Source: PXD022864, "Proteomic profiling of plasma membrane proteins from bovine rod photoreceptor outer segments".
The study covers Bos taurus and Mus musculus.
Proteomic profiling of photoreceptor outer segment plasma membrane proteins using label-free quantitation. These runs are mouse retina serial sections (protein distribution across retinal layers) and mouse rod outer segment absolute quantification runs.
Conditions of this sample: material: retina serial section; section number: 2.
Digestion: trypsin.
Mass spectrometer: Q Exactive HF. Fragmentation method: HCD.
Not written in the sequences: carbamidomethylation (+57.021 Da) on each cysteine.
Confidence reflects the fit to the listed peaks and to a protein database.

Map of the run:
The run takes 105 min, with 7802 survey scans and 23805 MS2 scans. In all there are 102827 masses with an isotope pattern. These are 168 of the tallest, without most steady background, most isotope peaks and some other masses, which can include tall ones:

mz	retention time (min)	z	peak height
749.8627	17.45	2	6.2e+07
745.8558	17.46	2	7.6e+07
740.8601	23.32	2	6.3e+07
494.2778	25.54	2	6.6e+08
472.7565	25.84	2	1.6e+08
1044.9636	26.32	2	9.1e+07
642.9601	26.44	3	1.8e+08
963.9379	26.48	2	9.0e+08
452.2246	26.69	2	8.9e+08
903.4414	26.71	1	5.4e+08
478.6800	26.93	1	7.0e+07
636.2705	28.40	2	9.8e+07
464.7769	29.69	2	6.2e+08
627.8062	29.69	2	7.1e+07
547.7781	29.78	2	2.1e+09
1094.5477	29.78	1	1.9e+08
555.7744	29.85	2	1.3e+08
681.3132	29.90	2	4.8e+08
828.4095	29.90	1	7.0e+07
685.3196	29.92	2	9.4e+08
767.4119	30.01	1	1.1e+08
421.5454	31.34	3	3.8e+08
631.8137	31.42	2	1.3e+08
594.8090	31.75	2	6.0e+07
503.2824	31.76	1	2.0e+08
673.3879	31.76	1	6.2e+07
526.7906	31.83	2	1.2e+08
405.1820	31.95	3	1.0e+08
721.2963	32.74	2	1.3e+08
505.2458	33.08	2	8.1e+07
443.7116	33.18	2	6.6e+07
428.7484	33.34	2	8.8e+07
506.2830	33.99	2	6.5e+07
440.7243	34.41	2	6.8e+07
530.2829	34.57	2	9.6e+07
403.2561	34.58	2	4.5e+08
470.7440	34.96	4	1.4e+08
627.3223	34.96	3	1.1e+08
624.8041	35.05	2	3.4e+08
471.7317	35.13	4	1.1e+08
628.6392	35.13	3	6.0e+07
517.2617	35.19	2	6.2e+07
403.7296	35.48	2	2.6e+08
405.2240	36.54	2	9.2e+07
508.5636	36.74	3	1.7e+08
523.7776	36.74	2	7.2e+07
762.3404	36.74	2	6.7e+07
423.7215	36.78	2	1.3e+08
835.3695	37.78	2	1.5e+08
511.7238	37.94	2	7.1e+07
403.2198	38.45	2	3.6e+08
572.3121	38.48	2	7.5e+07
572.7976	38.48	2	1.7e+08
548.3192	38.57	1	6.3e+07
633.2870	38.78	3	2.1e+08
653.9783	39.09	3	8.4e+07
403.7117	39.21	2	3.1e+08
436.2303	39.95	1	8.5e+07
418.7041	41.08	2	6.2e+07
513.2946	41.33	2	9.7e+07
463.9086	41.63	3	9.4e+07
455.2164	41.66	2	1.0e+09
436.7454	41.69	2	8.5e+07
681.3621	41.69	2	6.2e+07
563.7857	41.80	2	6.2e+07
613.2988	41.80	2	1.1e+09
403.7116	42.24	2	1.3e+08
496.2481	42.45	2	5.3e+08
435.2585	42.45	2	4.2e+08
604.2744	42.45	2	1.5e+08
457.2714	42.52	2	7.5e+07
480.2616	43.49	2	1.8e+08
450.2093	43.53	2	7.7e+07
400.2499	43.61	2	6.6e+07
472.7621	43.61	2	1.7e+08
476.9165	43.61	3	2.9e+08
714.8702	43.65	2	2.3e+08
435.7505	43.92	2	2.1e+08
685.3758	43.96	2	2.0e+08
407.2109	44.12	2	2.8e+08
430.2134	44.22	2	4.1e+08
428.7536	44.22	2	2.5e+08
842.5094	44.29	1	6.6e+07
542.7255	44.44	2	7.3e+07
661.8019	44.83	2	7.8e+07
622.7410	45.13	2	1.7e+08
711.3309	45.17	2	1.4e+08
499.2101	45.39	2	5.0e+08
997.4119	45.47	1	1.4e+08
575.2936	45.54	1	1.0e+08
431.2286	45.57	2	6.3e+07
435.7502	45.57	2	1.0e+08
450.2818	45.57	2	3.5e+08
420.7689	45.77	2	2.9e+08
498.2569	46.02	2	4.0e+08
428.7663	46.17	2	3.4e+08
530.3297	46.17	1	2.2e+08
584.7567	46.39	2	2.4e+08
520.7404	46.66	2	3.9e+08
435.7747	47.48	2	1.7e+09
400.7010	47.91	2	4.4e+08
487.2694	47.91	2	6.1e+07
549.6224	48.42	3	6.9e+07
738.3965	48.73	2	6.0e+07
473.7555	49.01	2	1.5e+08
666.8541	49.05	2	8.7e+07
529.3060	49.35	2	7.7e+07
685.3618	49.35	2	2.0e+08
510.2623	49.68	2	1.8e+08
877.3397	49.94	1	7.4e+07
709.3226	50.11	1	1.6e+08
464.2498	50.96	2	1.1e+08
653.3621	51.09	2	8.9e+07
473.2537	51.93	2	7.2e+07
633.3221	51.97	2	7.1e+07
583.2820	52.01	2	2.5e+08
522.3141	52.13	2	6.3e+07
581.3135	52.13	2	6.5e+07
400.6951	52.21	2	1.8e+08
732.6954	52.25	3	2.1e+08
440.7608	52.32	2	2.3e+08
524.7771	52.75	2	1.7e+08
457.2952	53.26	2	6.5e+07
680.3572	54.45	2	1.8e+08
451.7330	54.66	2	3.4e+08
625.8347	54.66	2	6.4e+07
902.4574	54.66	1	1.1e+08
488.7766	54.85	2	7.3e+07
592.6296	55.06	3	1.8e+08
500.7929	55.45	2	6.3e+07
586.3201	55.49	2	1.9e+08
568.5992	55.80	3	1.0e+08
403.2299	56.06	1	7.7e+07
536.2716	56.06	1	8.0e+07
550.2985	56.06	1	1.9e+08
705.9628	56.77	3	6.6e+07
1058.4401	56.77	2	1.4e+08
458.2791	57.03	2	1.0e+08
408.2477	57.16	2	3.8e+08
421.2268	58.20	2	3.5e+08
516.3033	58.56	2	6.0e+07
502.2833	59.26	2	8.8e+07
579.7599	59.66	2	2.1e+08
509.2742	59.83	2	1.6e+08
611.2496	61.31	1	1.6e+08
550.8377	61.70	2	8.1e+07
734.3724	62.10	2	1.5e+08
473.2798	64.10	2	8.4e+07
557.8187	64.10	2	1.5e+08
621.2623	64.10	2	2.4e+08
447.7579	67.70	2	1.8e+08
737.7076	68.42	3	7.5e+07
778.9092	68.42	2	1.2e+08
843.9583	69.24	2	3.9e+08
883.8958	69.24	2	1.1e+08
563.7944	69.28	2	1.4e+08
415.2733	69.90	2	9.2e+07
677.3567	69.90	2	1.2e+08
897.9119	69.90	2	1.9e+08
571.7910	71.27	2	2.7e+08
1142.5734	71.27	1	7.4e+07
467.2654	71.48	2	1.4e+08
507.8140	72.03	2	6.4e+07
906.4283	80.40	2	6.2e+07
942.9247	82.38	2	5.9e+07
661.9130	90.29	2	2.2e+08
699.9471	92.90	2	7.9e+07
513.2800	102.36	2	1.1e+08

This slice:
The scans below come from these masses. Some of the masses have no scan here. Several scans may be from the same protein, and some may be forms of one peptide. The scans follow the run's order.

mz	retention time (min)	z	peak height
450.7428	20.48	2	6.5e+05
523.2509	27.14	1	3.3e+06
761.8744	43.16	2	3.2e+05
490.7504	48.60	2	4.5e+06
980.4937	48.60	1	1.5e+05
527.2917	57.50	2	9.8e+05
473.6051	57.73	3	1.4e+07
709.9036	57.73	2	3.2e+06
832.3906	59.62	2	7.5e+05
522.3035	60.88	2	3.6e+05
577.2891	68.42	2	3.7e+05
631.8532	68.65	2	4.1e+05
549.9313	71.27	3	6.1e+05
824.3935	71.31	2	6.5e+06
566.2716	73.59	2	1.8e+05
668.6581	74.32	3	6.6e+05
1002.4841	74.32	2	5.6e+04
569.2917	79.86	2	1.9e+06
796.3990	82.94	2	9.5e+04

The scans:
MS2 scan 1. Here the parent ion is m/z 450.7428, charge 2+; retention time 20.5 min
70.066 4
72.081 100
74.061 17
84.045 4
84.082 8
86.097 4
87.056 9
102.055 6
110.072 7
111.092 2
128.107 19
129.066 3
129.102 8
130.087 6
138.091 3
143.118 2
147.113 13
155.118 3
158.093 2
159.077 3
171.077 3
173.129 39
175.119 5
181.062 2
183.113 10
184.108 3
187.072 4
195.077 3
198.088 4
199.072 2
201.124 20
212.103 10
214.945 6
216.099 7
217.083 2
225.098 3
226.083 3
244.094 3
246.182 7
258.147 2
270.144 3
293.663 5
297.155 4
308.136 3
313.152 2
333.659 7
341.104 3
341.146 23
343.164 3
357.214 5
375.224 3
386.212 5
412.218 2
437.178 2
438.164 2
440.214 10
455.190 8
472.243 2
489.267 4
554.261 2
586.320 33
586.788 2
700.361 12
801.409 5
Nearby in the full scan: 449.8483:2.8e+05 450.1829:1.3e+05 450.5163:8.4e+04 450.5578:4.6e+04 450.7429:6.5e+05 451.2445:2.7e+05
Interpretation: VTNPNEVK
Estimated confidence: 0.99
Alternatives: none
Protein: Regulator of G-protein signaling 9 (Rgs9, O54828)
What each peak is: {"147.113": "y1", "246.182": "y2", "375.224": "y3", "489.267": "y4", "586.320": "y5", "293.663": "y5(2+)", "700.361": "y6", "801.409": "y7", "201.124": "b2", "412.218": "b4", "129.102": "y1-H2O", "130.087": "y1-NH3", "357.214": "y3-H2O", "472.243": "y4-NH3", "183.113": "b2-H2O", "297.155": "b3-H2O", "173.129": "a2", "184.108": "int NP-CO", "198.088": "int TN-H2O", "212.103": "int NP", "216.099": "int TN", "226.083": "int NE-H2O", "244.094": "int NE", "313.152": "int TNP", "341.146": "int PNE", "440.214": "int PNEV", "455.190": "int NPNE", "70.066": "immonium P", "72.081": "immonium V", "74.061": "immonium T", "84.045": "immonium E-H2O", "84.082": "immonium K-NH3", "87.056": "immonium N", "102.055": "immonium E"}

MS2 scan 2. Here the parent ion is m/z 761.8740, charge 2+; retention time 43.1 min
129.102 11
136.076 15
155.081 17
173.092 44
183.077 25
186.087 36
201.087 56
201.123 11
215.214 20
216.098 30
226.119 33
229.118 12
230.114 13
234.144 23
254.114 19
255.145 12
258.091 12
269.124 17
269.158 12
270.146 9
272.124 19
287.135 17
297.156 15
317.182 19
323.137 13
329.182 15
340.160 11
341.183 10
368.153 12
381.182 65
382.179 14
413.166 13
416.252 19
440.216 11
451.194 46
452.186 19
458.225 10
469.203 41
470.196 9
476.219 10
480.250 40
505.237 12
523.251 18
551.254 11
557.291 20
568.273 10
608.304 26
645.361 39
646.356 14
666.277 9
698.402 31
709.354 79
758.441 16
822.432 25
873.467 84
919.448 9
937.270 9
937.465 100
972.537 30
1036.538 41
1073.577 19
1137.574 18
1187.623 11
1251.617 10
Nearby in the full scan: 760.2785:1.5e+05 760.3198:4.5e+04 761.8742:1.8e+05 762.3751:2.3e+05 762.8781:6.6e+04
Interpretation: EAANTVDITQVM(ox)SK
Estimated confidence: 0.99
Alternatives: none
Protein: a variant or close relative of Regulator of G-protein signaling 9 (Rgs9, O54828)
What each peak is: {"234.144": "y2", "381.182": "y3", "480.250": "y4", "608.304": "y5", "709.354": "y6", "822.432": "y7", "937.465": "y8", "1036.538": "y9", "1137.574": "y10", "1251.617": "y11", "201.087": "b2", "272.124": "b3", "129.102": "y1-H2O", "317.182": "y3-CH4SO", "416.252": "y4-CH4SO", "645.361": "y6-CH4SO", "758.441": "y7-CH4SO", "873.467": "y8-CH4SO", "919.448": "y8-H2O", "972.537": "y9-CH4SO", "1073.577": "y10-CH4SO", "1187.623": "y11-CH4SO", "183.077": "b2-H2O", "254.114": "b3-H2O", "368.153": "b4-H2O", "469.203": "b5-H2O", "470.196": "b5-NH3", "568.273": "b6-H2O", "173.092": "a2", "186.087": "int AN", "201.123": "int TV", "216.098": "int NT", "229.118": "int DI", "230.114": "int TQ", "269.124": "int ANT-H2O", "287.135": "int ANT", "329.182": "int TQV", "458.225": "int DITQ", "476.219": "int TQVM(ox)"}

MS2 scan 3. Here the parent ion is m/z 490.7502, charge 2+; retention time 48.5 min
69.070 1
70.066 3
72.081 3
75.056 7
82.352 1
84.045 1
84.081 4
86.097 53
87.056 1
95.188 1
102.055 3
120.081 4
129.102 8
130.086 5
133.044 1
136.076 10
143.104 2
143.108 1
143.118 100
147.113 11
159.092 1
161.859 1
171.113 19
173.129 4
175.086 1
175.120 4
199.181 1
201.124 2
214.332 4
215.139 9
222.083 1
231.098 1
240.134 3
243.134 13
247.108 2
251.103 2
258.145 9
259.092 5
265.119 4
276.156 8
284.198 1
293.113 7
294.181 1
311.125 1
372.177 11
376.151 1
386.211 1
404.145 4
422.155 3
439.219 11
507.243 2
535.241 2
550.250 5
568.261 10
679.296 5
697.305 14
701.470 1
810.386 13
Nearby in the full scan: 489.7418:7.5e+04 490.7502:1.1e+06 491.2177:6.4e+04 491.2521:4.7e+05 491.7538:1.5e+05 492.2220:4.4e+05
Interpretation: GILEEYEK
Estimated confidence: 0.99
Alternatives: none
Protein: Regulator of G-protein signaling 9 (Rgs9, O54828)
What each peak is: {"147.113": "y1", "276.156": "y2", "439.219": "y3", "568.261": "y4", "697.305": "y5", "810.386": "y6", "171.113": "b2", "284.198": "b3", "129.102": "y1-H2O", "130.086": "y1-NH3", "258.145": "y2-H2O", "550.250": "y4-H2O", "679.296": "y5-H2O", "143.118": "a2", "215.139": "int LE-CO", "231.098": "int EE-CO", "243.134": "int LE", "259.092": "int EE", "265.119": "int EY-CO", "293.113": "int EY", "372.177": "int LEE", "404.145": "int EEY-H2O", "422.155": "int EEY", "535.241": "int LEEY", "84.045": "immonium E-H2O", "84.081": "immonium K-NH3", "86.097": "immonium L/I", "102.055": "immonium E", "136.076": "immonium Y"}

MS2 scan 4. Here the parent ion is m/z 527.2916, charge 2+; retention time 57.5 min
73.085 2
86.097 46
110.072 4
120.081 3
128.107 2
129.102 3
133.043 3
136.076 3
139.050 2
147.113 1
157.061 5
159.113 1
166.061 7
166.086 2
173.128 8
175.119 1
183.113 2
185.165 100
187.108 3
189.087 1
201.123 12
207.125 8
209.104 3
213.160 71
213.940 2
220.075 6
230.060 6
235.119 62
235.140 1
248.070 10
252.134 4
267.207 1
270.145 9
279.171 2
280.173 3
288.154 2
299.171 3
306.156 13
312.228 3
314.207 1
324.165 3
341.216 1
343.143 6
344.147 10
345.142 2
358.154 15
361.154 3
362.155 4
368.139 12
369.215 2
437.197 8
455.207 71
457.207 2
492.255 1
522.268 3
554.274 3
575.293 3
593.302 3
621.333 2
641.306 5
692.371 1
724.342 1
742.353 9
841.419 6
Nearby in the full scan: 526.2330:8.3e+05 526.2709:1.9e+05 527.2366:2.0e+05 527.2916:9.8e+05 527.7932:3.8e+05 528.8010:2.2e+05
Interpretation: VLVTSVPHAM
Estimated confidence: 0.99
Alternatives: none
Protein: Regulator of G-protein signaling 9 (Rgs9, O54828)
What each peak is: {"358.154": "y3", "455.207": "y4", "554.274": "y5", "641.306": "y6", "742.353": "y7", "841.419": "y8", "213.160": "b2", "312.228": "b3", "437.197": "y4-H2O", "724.342": "y7-H2O", "185.165": "a2", "159.113": "int SV-CO", "173.128": "int VT-CO", "183.113": "int VT-H2O", "187.108": "int SV", "189.087": "int TS", "201.123": "int VT", "207.125": "int PH-CO", "209.104": "int HA", "235.119": "int PH", "270.145": "int VTS-H2O", "288.154": "int VTS", "306.156": "int PHA", "314.207": "int LVT", "86.097": "immonium L/I", "110.072": "immonium H"}

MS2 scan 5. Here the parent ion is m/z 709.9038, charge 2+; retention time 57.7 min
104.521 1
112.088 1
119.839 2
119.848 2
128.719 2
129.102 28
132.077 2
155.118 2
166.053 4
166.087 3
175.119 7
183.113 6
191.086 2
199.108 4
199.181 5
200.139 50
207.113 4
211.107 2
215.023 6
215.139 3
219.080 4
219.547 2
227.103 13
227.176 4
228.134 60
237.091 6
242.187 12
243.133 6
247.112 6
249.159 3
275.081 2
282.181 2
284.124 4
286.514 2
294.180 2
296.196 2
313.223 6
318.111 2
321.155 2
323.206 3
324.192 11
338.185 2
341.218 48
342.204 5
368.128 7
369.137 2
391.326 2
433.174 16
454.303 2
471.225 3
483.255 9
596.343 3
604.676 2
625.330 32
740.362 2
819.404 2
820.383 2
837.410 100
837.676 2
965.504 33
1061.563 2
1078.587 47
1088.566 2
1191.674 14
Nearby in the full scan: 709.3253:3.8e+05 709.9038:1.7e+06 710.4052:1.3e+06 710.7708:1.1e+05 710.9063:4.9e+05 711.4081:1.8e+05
Interpretation: NLILKPDSSLYR
Estimated confidence: 0.99
Alternatives: none
Protein: Regulator of G-protein signaling 9 (Rgs9, O54828)
What each peak is: {"175.119": "y1", "338.185": "y2", "625.330": "y5", "740.362": "y6", "837.410": "y7", "965.504": "y8", "483.255": "y8(2+)", "1078.587": "y9", "1191.674": "y10", "596.343": "y10(2+)", "228.134": "b2", "341.218": "b3", "454.303": "b4", "321.155": "y2-NH3", "819.404": "y7-H2O", "820.383": "y7-NH3", "1061.563": "y9-NH3", "211.107": "b2-NH3", "323.206": "b3-H2O", "324.192": "b3-NH3", "200.139": "a2", "313.223": "a3", "199.181": "int LI-CO", "227.176": "int LI", "242.187": "int LK", "112.088": "immonium R-NH3"}

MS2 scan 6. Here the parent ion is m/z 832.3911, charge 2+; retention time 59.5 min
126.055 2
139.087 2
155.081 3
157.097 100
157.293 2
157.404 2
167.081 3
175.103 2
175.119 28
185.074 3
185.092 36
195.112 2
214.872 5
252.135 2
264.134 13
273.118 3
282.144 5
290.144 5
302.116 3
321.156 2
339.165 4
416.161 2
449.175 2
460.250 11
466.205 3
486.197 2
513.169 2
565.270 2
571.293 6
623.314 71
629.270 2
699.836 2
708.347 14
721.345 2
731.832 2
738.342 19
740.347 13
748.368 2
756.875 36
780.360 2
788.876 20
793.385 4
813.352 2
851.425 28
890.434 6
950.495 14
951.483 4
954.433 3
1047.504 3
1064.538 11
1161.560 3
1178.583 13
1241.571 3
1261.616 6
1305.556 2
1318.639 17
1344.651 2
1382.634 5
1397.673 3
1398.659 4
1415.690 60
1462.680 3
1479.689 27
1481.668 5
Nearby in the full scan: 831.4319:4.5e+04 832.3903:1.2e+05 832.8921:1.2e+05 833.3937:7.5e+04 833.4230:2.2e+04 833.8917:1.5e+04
Interpretation: SPPGM(ox)NNVLDYGLDR
Estimated confidence: 0.99
Alternatives: none
Protein: Regulator of G-protein signaling 9 (Rgs9, O54828)
What each peak is: {"175.119": "y1", "290.144": "y2", "460.250": "y4", "623.314": "y5", "738.342": "y6", "851.425": "y7", "950.495": "y8", "1064.538": "y9", "1178.583": "y10", "1382.634": "y12", "1479.689": "y13", "740.347": "y13(2+)", "788.876": "y14(2+)", "185.092": "b2", "282.144": "b3", "339.165": "b4", "486.197": "b5", "813.352": "b8", "273.118": "y2-NH3", "1047.504": "y9-NH3", "1161.560": "y10-NH3", "1261.616": "y11-CH4SO", "1318.639": "y12-CH4SO", "1415.690": "y13-CH4SO", "708.347": "y13-CH4SO(2+)", "731.832": "y13-NH3(2+)", "756.875": "y14-CH4SO(2+)", "780.360": "y14-NH3(2+)", "167.081": "b2-H2O", "264.134": "b3-H2O", "321.156": "b4-H2O", "157.097": "a2", "155.081": "int PG", "195.112": "int PP", "252.135": "int PPG", "302.116": "int PGM(ox)", "416.161": "int PGM(ox)N", "629.270": "int PGM(ox)NNV"}

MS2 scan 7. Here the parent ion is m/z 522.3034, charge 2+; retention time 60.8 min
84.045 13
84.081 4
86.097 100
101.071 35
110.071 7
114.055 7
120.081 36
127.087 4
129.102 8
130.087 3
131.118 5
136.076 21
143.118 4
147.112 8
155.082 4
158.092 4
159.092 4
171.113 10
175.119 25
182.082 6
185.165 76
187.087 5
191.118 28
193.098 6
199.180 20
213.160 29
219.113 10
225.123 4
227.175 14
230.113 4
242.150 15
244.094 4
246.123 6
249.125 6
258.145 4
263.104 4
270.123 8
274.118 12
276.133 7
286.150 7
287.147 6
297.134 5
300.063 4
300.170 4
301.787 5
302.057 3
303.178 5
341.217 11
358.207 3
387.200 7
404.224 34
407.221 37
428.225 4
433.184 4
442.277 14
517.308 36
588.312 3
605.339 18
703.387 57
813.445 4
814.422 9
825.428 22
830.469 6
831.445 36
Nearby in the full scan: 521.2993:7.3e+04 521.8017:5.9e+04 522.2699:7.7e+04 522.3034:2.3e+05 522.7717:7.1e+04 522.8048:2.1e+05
Interpretation: VLQWITQR
Estimated confidence: 0.99
Alternatives: none
Protein: Regulator of G-protein signaling 9 (Rgs9, O54828)
What each peak is: {"175.119": "y1", "303.178": "y2", "404.224": "y3", "517.308": "y4", "703.387": "y5", "831.445": "y6", "213.160": "b2", "341.217": "b3", "158.092": "y1-NH3", "286.150": "y2-NH3", "387.200": "y3-NH3", "814.422": "y6-NH3", "407.221": "y6-H2O(2+)", "185.165": "a2", "230.113": "int TQ", "242.150": "int LQ", "300.170": "int WI", "428.225": "int LQW", "84.045": "immonium Q-NH3", "86.097": "immonium L/I", "101.071": "immonium Q", "159.092": "immonium W"}

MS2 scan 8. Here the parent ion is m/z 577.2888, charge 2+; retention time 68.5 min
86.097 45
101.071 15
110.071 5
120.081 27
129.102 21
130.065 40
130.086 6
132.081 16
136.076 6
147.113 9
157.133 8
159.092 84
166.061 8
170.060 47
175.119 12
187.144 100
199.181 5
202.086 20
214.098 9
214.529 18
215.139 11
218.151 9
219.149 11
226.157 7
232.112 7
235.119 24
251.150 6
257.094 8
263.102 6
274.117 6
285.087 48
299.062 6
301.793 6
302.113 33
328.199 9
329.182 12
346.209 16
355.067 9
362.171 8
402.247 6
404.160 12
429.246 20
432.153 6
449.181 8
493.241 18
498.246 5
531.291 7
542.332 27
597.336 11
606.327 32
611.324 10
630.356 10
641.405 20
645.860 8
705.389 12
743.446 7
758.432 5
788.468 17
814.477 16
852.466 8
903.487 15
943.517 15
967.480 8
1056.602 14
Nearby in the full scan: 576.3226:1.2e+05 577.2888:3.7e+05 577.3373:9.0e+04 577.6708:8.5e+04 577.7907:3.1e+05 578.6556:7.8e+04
Interpretation: WDFVIM(ox)QAK
Estimated confidence: 0.99
Alternatives: none
Protein: Regulator of G-protein signaling 9 (Rgs9, O54828)
What each peak is: {"147.113": "y1", "218.151": "y2", "346.209": "y3", "493.241": "y4", "606.327": "y5", "705.389": "y6", "852.466": "y7", "967.480": "y8", "302.113": "b2", "449.181": "b3", "129.102": "y1-H2O", "130.086": "y1-NH3", "328.199": "y3-H2O", "329.182": "y3-NH3", "429.246": "y4-CH4SO", "542.332": "y5-CH4SO", "788.468": "y7-CH4SO", "903.487": "y8-CH4SO", "274.117": "a2", "362.171": "int DFV", "86.097": "immonium L/I", "101.071": "immonium Q", "120.081": "immonium F", "159.092": "immonium W"}

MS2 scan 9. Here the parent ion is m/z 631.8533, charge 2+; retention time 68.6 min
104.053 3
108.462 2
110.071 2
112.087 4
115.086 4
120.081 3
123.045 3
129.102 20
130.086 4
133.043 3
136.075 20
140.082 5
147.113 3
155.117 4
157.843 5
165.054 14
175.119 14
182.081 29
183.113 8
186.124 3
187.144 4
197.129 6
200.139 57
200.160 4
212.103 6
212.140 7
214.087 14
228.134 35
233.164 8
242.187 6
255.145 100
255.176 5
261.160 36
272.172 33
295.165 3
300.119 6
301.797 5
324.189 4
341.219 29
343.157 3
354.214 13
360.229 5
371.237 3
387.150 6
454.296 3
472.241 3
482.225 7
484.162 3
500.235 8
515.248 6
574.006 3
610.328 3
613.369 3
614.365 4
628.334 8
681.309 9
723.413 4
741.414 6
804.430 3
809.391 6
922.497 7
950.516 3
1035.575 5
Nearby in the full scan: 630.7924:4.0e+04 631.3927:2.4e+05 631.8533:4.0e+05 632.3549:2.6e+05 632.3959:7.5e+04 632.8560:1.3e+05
Compared with scan 5, the neutral mass is about 156.10 Da lighter. The peaks in common include that scan's b2, b3 and b4. Moved by the same mass: scan 5's y2 to 182.081 (y1 here), y7 to 681.309 (y6 here), y9 to 922.497 (y8 here), y10 to 1035.575 (y9 here).
Interpretation: NLILKPDSSLY
Estimated confidence: 0.99
Alternatives: none
Protein: Regulator of G-protein signaling 9 (Rgs9, O54828)
What each peak is: {"182.081": "y1", "295.165": "y2", "681.309": "y6", "922.497": "y8", "1035.575": "y9", "228.134": "b2", "341.219": "b3", "454.296": "b4", "324.189": "b3-NH3", "200.139": "a2", "300.119": "int PDS", "387.150": "int PDSS", "500.235": "int PDSSL", "136.075": "immonium Y"}

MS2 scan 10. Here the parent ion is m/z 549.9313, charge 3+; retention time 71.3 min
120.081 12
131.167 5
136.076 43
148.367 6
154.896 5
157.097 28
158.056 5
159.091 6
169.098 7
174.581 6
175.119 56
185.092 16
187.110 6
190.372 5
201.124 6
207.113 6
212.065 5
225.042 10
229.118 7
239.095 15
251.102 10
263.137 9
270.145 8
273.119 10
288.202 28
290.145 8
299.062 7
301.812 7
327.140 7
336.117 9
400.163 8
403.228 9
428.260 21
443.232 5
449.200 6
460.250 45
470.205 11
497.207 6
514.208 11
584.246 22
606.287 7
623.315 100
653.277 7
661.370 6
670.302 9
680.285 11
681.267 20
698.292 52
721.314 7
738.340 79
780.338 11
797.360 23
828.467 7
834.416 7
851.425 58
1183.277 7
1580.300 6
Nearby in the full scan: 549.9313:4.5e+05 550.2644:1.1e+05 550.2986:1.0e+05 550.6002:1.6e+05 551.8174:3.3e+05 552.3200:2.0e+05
Relative to scan 6, this peptide measures about 16.00 Da lighter. Recurring here: that scan's b2, y1, y2, y4, y5, y6 and y7. Moved by the same mass: that scan's b5 to 470.205, b8 to 797.360.
Interpretation: SPPGMNNVLDYGLDR
Estimated confidence: 0.99
Alternatives: none
Protein: Regulator of G-protein signaling 9 (Rgs9, O54828)
What each peak is: {"175.119": "y1", "290.145": "y2", "403.228": "y3", "460.250": "y4", "623.315": "y5", "738.340": "y6", "851.425": "y7", "185.092": "b2", "470.205": "b5", "584.246": "b6", "698.292": "b7", "797.360": "b8", "273.119": "y2-NH3", "606.287": "y5-NH3", "721.314": "y6-NH3", "680.285": "b7-H2O", "681.267": "b7-NH3", "780.338": "b8-NH3", "157.097": "a2", "201.124": "int LD-CO", "229.118": "int LD", "336.117": "int DYG", "400.163": "int PGMN", "449.200": "int LDYG", "514.208": "int PGMNN", "136.076": "immonium Y"}

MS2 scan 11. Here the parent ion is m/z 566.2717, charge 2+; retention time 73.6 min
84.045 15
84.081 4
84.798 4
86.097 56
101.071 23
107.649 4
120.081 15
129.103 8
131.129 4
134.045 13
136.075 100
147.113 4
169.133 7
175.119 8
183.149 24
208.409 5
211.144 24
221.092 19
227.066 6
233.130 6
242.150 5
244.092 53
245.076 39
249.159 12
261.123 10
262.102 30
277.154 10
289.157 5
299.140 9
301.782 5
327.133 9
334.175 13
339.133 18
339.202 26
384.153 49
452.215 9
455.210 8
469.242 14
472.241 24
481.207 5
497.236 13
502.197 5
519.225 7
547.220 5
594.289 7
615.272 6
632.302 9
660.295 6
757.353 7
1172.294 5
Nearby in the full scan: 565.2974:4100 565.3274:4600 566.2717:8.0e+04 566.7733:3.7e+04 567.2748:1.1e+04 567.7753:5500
Interpretation: YGYIYPLQD
Estimated confidence: 0.99
Alternatives: none
Protein: Regulator of G-protein signaling 9 (Rgs9, O54828)
What each peak is: {"134.045": "y1", "262.102": "y2", "472.241": "y4", "221.092": "b2", "384.153": "b3", "497.236": "b4", "660.295": "b5", "757.353": "b6", "244.092": "y2-H2O", "245.076": "y2-NH3", "455.210": "y4-NH3", "469.242": "a4", "632.302": "a5", "183.149": "int PL-CO", "211.144": "int PL", "233.130": "int YP-CO", "242.150": "int LQ", "249.159": "int YI-CO", "261.123": "int YP", "277.154": "int YI", "334.175": "int GYI", "339.202": "int PLQ", "84.045": "immonium Q-NH3", "86.097": "immonium L/I", "101.071": "immonium Q", "136.075": "immonium Y"}

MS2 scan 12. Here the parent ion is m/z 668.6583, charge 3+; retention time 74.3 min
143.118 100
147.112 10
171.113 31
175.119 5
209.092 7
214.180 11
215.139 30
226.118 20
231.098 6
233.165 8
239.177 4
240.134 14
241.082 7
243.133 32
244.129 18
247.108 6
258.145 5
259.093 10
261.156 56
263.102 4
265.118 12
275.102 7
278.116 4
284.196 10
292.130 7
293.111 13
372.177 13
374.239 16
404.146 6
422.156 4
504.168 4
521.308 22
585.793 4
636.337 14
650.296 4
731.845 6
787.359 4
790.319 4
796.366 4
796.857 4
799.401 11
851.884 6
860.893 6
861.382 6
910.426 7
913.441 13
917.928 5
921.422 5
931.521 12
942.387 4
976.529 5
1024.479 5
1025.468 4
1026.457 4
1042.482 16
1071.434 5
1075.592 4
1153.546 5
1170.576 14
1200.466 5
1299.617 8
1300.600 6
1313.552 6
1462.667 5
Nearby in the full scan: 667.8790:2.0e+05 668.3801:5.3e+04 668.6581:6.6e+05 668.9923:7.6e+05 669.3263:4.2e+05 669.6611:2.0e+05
Against scan 3, the neutral mass is about 1023.47 Da heavier. Shared peaks include that scan's b2, b3 and y1. Moved by the same mass: that scan's y2 to 1299.617 (y10 here).
Interpretation: GILEEYEKENYDFLNK
Estimated confidence: 0.99
Alternatives: none
Protein: Regulator of G-protein signaling 9 (Rgs9, O54828)
What each peak is: {"147.112": "y1", "261.156": "y2", "374.239": "y3", "521.308": "y4", "636.337": "y5", "799.401": "y6", "913.441": "y7", "1042.482": "y8", "1170.576": "y9", "585.793": "y9(2+)", "1299.617": "y10", "731.845": "y11(2+)", "796.366": "y12(2+)", "860.893": "y13(2+)", "171.113": "b2", "284.196": "b3", "244.129": "y2-NH3", "1024.479": "y8-H2O", "1153.546": "y9-NH3", "787.359": "y12-H2O(2+)", "851.884": "y13-H2O(2+)", "143.118": "a2", "215.139": "int LE-CO", "231.098": "int EE-CO", "240.134": "int EK-H2O", "241.082": "int EE-H2O", "243.133": "int LE", "258.145": "int EK", "259.093": "int EE", "263.102": "int DF", "265.118": "int EY-CO", "275.102": "int EY-H2O", "278.116": "int NY", "293.111": "int EY", "372.177": "int LEE", "404.146": "int EEY-H2O", "422.156": "int EEY"}

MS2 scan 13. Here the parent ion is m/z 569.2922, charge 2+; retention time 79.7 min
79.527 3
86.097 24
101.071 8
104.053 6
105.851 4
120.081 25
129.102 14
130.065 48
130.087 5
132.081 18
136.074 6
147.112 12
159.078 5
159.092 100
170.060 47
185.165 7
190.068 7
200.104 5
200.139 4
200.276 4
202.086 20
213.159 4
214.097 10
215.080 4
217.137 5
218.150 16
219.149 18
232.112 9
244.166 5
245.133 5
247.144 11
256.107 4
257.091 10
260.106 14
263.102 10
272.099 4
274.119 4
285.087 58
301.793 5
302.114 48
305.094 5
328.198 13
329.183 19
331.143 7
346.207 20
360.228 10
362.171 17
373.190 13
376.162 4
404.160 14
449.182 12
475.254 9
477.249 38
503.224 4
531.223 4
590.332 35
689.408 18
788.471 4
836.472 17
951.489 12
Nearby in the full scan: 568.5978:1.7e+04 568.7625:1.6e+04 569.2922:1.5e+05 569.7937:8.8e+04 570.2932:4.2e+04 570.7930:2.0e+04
Compared with scan 8, the neutral mass is about 15.99 Da lighter. Recurring here: that scan's b2, b3, y1, y2 and y3. Shifted by that mass: scan 8's y4 to 477.249, y5 to 590.332, y6 to 689.408, y7 to 836.472, y8 to 951.489.
Interpretation: WDFVIMQAK
Estimated confidence: 0.99
Alternatives: none
Protein: Regulator of G-protein signaling 9 (Rgs9, O54828)
What each peak is: {"147.112": "y1", "218.150": "y2", "346.207": "y3", "477.249": "y4", "590.332": "y5", "689.408": "y6", "836.472": "y7", "951.489": "y8", "302.114": "b2", "449.182": "b3", "129.102": "y1-H2O", "130.087": "y1-NH3", "200.139": "y2-H2O", "328.198": "y3-H2O", "329.183": "y3-NH3", "274.119": "a2", "185.165": "int VI-CO", "200.104": "int QA", "213.159": "int VI", "217.137": "int IM-CO", "219.149": "int FV-CO", "232.112": "int MQ-CO", "245.133": "int IM", "247.144": "int FV", "260.106": "int MQ", "263.102": "int DF", "331.143": "int MQA", "360.228": "int FVI", "362.171": "int DFV", "373.190": "int IMQ", "475.254": "int DFVI", "86.097": "immonium L/I", "101.071": "immonium Q", "104.053": "immonium M", "120.081": "immonium F", "159.092": "immonium W"}

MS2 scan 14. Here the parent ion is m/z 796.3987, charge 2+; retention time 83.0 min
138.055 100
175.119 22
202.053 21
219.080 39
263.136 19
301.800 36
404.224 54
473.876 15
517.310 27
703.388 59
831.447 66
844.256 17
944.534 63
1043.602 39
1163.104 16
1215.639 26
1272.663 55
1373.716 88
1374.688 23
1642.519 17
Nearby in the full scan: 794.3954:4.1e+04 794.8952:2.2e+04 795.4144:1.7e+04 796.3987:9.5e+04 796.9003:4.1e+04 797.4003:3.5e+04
Against scan 7, the neutral mass is about 548.19 Da heavier. Shared peaks include that scan's y1, y3, y4, y5 and y6.
Interpretation: AM(ox)TGGDVLQWITQR
Estimated confidence: 0.99
Alternatives: none
Protein: Regulator of G-protein signaling 9 (Rgs9, O54828)
What each peak is: {"175.119": "y1", "404.224": "y3", "517.310": "y4", "703.388": "y5", "831.447": "y6", "944.534": "y7", "1043.602": "y8", "1215.639": "y10", "1272.663": "y11", "1373.716": "y12", "219.080": "b2"}

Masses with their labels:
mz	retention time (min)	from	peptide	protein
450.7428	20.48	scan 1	VTNPNEVK	Rgs9
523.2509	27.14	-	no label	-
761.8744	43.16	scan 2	EAANTVDITQVM(ox)SK	a variant or close relative of Rgs9
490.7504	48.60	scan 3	GILEEYEK	Rgs9
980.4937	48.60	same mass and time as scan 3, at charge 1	GILEEYEK	Rgs9
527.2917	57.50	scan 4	VLVTSVPHAM	Rgs9
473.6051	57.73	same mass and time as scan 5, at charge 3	NLILKPDSSLYR	Rgs9
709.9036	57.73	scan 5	NLILKPDSSLYR	Rgs9
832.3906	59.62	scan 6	SPPGM(ox)NNVLDYGLDR	Rgs9
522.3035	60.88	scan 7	VLQWITQR	Rgs9
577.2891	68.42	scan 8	WDFVIM(ox)QAK	Rgs9
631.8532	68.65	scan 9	NLILKPDSSLY	Rgs9
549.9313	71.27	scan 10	SPPGMNNVLDYGLDR	Rgs9
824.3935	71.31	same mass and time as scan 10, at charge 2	SPPGMNNVLDYGLDR	Rgs9
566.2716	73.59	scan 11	YGYIYPLQD	Rgs9
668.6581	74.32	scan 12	GILEEYEKENYDFLNK	Rgs9
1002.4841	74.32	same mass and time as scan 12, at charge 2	GILEEYEKENYDFLNK	Rgs9
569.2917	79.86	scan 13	WDFVIMQAK	Rgs9
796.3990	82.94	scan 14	AM(ox)TGGDVLQWITQR	Rgs9

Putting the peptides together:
- Scans 1, 2, 3, 4, 5, 6, 7, 8, 9, 10, 11, 12, 13 and 14: 12 peptides of Regulator of G-protein signaling 9 (Rgs9, O54828) or of its close relatives.